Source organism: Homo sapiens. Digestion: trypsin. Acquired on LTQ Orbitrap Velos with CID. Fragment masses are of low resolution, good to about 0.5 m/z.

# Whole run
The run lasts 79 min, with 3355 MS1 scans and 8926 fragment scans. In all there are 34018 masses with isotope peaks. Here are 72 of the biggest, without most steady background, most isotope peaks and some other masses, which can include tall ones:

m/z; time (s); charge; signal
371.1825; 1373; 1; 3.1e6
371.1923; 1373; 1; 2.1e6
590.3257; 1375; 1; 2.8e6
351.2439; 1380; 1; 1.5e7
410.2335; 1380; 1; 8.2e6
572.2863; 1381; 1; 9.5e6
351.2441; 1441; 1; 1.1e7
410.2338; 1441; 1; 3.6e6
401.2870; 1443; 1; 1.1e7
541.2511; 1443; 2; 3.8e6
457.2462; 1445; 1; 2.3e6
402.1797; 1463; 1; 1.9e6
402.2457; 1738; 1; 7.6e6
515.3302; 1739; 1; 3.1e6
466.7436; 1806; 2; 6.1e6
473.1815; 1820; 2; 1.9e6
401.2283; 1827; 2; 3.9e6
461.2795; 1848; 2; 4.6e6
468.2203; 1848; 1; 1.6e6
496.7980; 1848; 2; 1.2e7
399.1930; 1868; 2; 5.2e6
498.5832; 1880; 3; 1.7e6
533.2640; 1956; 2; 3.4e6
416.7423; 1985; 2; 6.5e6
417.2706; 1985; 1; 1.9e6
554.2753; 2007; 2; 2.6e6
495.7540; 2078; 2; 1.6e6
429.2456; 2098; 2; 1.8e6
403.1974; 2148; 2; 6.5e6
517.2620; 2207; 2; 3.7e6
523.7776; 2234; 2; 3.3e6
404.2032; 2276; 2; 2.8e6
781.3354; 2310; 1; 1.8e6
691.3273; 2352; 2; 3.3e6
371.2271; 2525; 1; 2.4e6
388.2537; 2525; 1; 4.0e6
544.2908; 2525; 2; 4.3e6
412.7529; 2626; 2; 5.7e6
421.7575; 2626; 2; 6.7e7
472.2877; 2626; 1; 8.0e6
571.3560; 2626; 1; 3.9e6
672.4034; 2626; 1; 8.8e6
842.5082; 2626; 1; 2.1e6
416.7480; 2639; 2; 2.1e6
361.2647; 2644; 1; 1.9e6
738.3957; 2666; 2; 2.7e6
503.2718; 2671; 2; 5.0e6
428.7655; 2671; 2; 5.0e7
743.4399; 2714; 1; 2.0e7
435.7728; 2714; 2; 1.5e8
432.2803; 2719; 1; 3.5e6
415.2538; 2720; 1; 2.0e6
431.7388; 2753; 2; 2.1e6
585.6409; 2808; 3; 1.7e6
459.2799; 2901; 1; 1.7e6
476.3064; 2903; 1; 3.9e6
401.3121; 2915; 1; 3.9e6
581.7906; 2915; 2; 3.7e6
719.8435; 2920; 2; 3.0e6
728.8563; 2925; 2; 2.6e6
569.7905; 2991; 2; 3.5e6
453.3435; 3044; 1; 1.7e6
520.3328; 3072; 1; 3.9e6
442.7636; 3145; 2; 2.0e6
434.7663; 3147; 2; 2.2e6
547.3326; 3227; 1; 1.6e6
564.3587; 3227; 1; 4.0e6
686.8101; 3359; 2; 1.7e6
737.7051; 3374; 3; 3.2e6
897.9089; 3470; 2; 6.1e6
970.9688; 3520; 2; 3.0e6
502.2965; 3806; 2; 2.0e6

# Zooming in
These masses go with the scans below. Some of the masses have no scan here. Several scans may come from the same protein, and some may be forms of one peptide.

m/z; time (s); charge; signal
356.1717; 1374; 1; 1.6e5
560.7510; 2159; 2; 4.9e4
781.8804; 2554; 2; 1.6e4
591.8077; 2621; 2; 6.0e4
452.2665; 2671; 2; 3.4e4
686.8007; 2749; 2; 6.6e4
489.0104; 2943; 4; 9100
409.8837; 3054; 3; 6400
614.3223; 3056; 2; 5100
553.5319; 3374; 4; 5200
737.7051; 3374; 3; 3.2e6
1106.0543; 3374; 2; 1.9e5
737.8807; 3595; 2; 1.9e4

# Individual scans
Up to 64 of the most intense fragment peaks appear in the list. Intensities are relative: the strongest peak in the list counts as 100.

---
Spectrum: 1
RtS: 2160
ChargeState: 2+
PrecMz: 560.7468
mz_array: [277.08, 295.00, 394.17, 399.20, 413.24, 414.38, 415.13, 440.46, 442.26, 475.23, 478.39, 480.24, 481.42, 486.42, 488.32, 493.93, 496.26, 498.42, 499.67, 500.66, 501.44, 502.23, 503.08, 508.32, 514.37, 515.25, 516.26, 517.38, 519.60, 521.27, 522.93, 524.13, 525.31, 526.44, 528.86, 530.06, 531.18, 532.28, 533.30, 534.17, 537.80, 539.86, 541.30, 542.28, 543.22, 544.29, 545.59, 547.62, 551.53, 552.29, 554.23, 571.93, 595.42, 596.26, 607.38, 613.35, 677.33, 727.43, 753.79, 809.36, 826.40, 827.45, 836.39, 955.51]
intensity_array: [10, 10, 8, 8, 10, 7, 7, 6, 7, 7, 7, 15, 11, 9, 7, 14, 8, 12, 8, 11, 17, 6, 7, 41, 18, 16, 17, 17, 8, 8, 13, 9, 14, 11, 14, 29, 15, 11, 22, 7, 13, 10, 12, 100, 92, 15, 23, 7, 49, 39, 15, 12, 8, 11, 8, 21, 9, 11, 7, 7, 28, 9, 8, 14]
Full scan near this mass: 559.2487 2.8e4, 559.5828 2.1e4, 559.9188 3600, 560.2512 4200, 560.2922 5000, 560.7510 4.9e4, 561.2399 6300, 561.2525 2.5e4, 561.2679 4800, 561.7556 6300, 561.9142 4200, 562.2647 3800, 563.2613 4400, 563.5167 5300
Best match: GQVGGDVNVEM(ox) (99%)
Protein: Keratin, type I cytoskeletal 14 (KRT14, P02533) (or a close relative), a common contaminant
Peak identities: y2 = 295.00, y3 = 394.17, b5 = 399.20, b6-H2O = 496.26, y4 = 508.32, b6 = 514.37, p-H2O++ = 551.53, b7-H2O = 595.42, b7-NH3 = 596.26, y5 = 607.38, b7 = 613.35, b8 = 727.43, b9-NH3 = 809.36, b9 = 826.40, b9 13C = 827.45, y8 = 836.39, b10 = 955.51

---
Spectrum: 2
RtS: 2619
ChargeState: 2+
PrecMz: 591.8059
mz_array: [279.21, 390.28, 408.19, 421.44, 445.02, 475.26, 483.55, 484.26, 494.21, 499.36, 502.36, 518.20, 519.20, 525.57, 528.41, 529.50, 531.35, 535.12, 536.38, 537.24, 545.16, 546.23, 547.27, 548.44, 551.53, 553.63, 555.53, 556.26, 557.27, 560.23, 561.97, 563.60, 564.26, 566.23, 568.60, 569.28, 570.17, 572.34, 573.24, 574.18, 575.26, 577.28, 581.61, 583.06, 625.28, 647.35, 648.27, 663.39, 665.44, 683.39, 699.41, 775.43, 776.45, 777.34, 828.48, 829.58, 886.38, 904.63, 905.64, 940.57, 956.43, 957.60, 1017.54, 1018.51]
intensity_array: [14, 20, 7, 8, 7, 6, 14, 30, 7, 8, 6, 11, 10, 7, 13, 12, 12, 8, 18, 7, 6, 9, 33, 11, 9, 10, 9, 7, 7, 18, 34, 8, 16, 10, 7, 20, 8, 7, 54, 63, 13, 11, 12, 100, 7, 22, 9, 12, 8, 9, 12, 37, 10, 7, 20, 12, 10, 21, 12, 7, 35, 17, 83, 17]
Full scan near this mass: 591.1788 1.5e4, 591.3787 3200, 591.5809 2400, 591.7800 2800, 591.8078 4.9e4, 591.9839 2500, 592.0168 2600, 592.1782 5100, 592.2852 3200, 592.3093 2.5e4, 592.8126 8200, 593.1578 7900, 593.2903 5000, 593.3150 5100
Best match: LLKEYQELM(ox) (99%)
Protein: Keratin, type II cytoskeletal 6C (KRT6C, P48668) (or a close relative), a common contaminant
Peak identities: y2 = 279.21, y3 = 408.19, b4 = 484.26, y4-H2O = 518.20, p-H2O++ = 583.06, b5 = 647.35, b5 13C = 648.27, y5 = 699.41, b6 = 775.43, b6 13C = 776.45, y6 = 828.48, y6 13C = 829.58, b7-H2O = 886.38, y7 = 956.43, y7 13C = 957.60, b8 = 1017.54, b8 13C = 1018.51

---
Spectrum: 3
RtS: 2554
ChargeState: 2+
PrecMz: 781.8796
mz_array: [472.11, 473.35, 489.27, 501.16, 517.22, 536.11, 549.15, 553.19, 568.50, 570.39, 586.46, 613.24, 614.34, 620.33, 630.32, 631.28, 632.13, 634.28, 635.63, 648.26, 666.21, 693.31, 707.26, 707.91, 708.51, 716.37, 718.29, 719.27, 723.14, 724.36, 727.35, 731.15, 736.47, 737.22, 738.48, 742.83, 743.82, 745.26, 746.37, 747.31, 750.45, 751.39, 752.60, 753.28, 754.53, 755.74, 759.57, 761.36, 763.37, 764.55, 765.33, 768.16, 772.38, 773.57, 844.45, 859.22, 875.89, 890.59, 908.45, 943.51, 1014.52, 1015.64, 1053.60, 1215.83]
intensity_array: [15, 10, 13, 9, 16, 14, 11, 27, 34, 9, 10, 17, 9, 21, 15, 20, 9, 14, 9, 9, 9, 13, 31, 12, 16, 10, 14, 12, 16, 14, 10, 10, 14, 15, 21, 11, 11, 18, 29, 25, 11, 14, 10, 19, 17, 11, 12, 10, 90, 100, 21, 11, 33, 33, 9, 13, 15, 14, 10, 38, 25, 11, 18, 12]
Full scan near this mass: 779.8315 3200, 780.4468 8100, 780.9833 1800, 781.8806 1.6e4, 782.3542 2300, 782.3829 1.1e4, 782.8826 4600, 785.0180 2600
Best match: TEELNKEVASNSEL (99%)
Protein: Keratin, type I cytoskeletal 16 (KRT16, P08779) (or a close relative), a common contaminant
Peak identities: y5 = 549.15, b5-NH3 = 570.39, y6 = 620.33, p-H2O++ = 772.38, b7 = 844.45, b8 = 943.51, b9 = 1014.52, b9 13C = 1015.64

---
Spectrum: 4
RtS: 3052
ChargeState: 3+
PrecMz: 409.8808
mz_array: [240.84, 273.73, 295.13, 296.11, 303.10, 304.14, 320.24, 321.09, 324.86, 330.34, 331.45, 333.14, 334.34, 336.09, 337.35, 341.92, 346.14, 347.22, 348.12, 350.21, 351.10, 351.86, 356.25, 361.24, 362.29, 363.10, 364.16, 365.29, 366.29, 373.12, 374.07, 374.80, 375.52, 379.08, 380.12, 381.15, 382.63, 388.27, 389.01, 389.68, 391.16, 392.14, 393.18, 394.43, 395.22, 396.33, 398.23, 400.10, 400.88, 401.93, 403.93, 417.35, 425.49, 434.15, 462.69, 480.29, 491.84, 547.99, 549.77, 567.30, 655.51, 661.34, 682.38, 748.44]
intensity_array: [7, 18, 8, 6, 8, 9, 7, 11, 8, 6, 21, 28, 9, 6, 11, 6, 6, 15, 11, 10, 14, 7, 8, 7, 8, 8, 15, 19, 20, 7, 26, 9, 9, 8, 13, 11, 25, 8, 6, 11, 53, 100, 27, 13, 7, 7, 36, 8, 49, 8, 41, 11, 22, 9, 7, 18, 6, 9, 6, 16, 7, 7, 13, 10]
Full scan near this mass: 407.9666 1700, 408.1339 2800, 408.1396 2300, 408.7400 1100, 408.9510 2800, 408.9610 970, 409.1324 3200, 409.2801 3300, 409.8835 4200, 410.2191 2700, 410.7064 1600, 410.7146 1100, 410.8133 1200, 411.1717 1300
Best match: FRIEDSFSVK (99%)
Protein: Antithrombin-III (SERPINC1, P41361, Bos taurus), a common contaminant
Peak identities: b4++ = 273.73, b2 = 304.14, b5++ = 331.45, y3 = 333.14, y6++ = 341.92, b6++ = 374.80, p-H2O+++ = 403.93, b3 = 417.35, y8++ = 462.69, y4 = 480.29, b8++ = 491.84, y5 = 567.30, b5 = 661.34, y6 = 682.38, b6 = 748.44

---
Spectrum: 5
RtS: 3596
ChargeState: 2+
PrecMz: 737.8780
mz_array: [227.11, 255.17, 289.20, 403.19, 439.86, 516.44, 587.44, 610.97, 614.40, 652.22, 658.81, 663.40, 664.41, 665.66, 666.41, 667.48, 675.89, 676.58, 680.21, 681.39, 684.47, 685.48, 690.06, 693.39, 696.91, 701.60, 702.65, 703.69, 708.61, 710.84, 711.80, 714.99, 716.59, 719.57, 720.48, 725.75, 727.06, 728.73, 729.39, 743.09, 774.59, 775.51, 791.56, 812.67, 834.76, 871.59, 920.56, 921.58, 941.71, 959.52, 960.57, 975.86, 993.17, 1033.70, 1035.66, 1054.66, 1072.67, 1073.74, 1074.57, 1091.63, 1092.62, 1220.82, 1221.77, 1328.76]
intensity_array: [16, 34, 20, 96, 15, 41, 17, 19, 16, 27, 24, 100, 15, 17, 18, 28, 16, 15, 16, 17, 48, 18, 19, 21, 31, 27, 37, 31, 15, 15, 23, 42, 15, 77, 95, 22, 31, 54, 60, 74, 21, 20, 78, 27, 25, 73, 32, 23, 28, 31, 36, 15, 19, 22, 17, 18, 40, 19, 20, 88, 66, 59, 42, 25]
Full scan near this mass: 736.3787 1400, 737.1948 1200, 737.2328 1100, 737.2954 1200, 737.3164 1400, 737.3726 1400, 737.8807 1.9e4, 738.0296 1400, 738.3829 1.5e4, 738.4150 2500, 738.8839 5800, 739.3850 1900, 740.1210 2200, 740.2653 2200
Best match: (ac)-VLEGNEQFINAAK (80%)
Protein: Trypsin (P00761, Sus scrofa) (or a close relative), a common contaminant, if the peptide is right
Peak identities: a2 = 227.11, b2 = 255.17, y3 = 289.20, y4 = 403.19, y5 = 516.44, y11++ = 610.97, y6 = 663.40, y6 13C = 664.41, b6-H2O = 666.41, y12++ or b6-NH3 = 667.48, b6 = 684.47, b6 13C = 685.48, p-H2O++ = 728.73, y7 = 791.56, b7 = 812.67, y8 = 920.56, y8 13C = 921.58, b8 = 959.52, b9-H2O = 1054.66, b9 = 1072.67, b9 13C = 1073.74, y10-NH3 = 1074.57, y10 = 1091.63, y10 13C = 1092.62, y11 = 1220.82, y11 13C = 1221.77, b12 = 1328.76

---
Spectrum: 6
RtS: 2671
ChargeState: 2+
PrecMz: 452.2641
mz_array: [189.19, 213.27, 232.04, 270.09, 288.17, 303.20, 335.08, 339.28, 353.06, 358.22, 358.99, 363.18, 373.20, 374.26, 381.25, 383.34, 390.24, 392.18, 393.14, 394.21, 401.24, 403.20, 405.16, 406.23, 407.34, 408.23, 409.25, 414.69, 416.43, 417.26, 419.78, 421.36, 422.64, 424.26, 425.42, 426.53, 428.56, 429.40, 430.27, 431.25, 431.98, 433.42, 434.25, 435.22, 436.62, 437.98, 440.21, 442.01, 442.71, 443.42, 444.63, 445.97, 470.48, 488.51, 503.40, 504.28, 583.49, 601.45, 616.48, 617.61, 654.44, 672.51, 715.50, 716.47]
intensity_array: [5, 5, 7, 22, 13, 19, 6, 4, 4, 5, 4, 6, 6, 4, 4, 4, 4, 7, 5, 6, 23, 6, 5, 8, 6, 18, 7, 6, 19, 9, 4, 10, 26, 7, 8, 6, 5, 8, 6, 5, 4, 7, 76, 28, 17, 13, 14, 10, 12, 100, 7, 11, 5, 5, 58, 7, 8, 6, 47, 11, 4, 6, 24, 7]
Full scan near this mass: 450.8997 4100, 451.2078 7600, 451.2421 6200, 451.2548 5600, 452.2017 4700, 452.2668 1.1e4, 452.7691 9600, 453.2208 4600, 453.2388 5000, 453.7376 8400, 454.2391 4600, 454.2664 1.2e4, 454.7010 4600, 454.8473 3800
Best match: STVISIAGR (99%)
Protein: Antithrombin-III (SERPINC1, P41361, Bos taurus), a common contaminant
Peak identities: b2 = 189.19, b3-H2O = 270.09, b3 = 288.17, y3 = 303.20, b4-H2O = 383.34, b4 = 401.24, y4 = 416.43, p-H2O++ = 443.42, y5 = 503.40, y5 13C = 504.28, b6 = 601.45, y6 = 616.48, y6 13C = 617.61, b7-H2O = 654.44, b7 = 672.51, y7 = 715.50, y7 13C = 716.47

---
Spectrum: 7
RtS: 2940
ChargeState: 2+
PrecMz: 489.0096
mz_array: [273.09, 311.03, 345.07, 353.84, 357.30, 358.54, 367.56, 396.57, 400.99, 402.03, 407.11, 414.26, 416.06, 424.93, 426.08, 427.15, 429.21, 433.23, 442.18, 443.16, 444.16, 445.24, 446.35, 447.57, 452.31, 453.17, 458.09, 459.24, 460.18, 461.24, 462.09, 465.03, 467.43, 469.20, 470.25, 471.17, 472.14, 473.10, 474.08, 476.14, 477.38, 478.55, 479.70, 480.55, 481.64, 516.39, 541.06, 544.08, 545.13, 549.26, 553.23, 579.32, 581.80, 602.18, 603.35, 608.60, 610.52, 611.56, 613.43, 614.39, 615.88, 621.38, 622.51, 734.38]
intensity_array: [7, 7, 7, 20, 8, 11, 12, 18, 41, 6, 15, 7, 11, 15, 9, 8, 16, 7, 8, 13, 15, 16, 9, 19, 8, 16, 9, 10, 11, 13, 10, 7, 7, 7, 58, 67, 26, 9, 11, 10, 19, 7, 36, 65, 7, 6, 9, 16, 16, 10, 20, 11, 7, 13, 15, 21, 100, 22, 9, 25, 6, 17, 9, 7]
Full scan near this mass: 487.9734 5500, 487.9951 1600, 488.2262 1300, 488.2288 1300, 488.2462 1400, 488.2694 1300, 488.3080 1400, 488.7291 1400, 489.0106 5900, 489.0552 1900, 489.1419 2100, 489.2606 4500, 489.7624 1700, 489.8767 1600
Best match: unknown

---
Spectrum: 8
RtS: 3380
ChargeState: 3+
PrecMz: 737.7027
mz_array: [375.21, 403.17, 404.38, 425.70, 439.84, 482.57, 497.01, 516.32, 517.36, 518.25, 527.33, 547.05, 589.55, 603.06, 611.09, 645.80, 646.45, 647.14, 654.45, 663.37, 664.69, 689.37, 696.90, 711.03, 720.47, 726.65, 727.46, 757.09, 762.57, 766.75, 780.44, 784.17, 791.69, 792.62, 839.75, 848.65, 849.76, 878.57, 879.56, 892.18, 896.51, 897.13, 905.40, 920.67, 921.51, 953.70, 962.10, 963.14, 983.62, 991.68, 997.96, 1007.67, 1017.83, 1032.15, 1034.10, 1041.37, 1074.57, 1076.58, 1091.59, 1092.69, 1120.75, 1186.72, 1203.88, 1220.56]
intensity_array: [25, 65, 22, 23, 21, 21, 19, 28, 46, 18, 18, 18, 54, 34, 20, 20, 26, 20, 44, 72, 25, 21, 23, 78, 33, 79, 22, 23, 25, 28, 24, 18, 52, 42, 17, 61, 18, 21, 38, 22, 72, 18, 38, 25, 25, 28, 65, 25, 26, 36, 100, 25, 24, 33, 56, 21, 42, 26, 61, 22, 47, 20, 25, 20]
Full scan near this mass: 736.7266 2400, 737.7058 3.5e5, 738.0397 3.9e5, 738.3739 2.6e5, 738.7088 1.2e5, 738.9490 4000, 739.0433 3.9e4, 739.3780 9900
Best match: LGEHNIDVLEGNEQFINAAK (99%)
Protein: Trypsin (P00761, Sus scrofa), a common contaminant
Peak identities: y4 = 403.17, b8++ = 439.84, y5 = 516.32, b11++ = 589.55, y11++ = 611.09, y6 = 663.37, b13++ = 711.03, y7 = 791.69, b15++ = 848.65, b8 = 878.57, b16++ = 905.40, y8 = 920.67, b17++ = 962.10, b9 = 991.68, b18++ = 997.96, y10 = 1091.59, y10 13C = 1092.69, b10 = 1120.75, y11 = 1220.56

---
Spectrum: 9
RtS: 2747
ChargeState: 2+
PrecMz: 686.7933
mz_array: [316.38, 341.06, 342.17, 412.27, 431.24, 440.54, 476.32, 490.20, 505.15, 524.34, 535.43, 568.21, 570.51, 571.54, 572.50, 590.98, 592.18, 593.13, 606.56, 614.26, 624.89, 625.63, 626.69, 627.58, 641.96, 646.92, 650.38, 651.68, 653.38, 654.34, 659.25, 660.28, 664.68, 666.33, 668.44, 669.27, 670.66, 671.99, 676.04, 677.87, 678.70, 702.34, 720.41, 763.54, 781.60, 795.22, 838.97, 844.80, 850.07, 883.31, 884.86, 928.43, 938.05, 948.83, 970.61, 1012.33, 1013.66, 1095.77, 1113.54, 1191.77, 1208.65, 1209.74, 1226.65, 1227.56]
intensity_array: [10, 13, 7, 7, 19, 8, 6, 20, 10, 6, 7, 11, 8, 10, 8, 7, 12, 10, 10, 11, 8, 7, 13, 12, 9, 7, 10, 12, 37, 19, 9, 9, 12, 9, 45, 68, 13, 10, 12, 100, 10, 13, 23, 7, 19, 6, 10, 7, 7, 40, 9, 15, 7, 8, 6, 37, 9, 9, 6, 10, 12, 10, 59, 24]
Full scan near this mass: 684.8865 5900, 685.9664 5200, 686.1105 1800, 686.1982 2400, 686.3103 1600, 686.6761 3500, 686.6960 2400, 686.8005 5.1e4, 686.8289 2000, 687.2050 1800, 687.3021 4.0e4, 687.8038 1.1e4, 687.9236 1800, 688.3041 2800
Best match: SDLEM(ox)QYETLQ (99%)
Protein: Keratin, type I cytoskeletal 9 (KRT9, P35527) (or a close relative), a common contaminant
Peak identities: b3 = 316.38, y4 = 490.20, b5 = 592.18, y5 = 653.38, y5 13C = 654.34, p-H2O++ = 677.87, b6-H2O = 702.34, b6 = 720.41, y6-H2O = 763.54, y6 = 781.60, b7 = 883.31, y7 = 928.43, b8 = 1012.33, b9 = 1113.54, b10-H2O = 1208.65, b10-H2O 13C = 1209.74, b10 = 1226.65, b10 13C = 1227.56

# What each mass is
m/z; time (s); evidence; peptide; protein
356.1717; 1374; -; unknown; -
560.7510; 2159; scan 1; GQVGGDVNVEM(ox); KRT14 (or a close relative), a contaminant
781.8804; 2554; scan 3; TEELNKEVASNSEL; KRT16 (or a close relative), a contaminant
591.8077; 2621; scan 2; LLKEYQELM(ox); KRT6C (or a close relative), a contaminant
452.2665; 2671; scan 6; STVISIAGR; SERPINC1 of Bos taurus, a contaminant
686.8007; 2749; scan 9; SDLEM(ox)QYETLQ; KRT9 (or a close relative), a contaminant
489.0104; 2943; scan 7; unknown; -
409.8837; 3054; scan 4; FRIEDSFSVK; SERPINC1 of Bos taurus, a contaminant
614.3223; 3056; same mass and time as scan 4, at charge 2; FRIEDSFSVK; SERPINC1 of Bos taurus, a contaminant
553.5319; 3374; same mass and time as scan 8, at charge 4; LGEHNIDVLEGNEQFINAAK; Trypsin (P00761) of Sus scrofa, a contaminant
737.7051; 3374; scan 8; LGEHNIDVLEGNEQFINAAK; Trypsin (P00761) of Sus scrofa, a contaminant
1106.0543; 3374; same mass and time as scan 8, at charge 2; LGEHNIDVLEGNEQFINAAK; Trypsin (P00761) of Sus scrofa, a contaminant
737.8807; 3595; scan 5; (ac)-VLEGNEQFINAAK (uncertain); Trypsin (P00761) of Sus scrofa (or a close relative), a contaminant, if the peptide is right

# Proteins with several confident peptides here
- Scans 4 and 6: 2 peptides of Antithrombin-III (SERPINC1, P41361, Bos taurus), a common contaminant. These scans cover residues 356-365 and 418-426 of its 465 residues.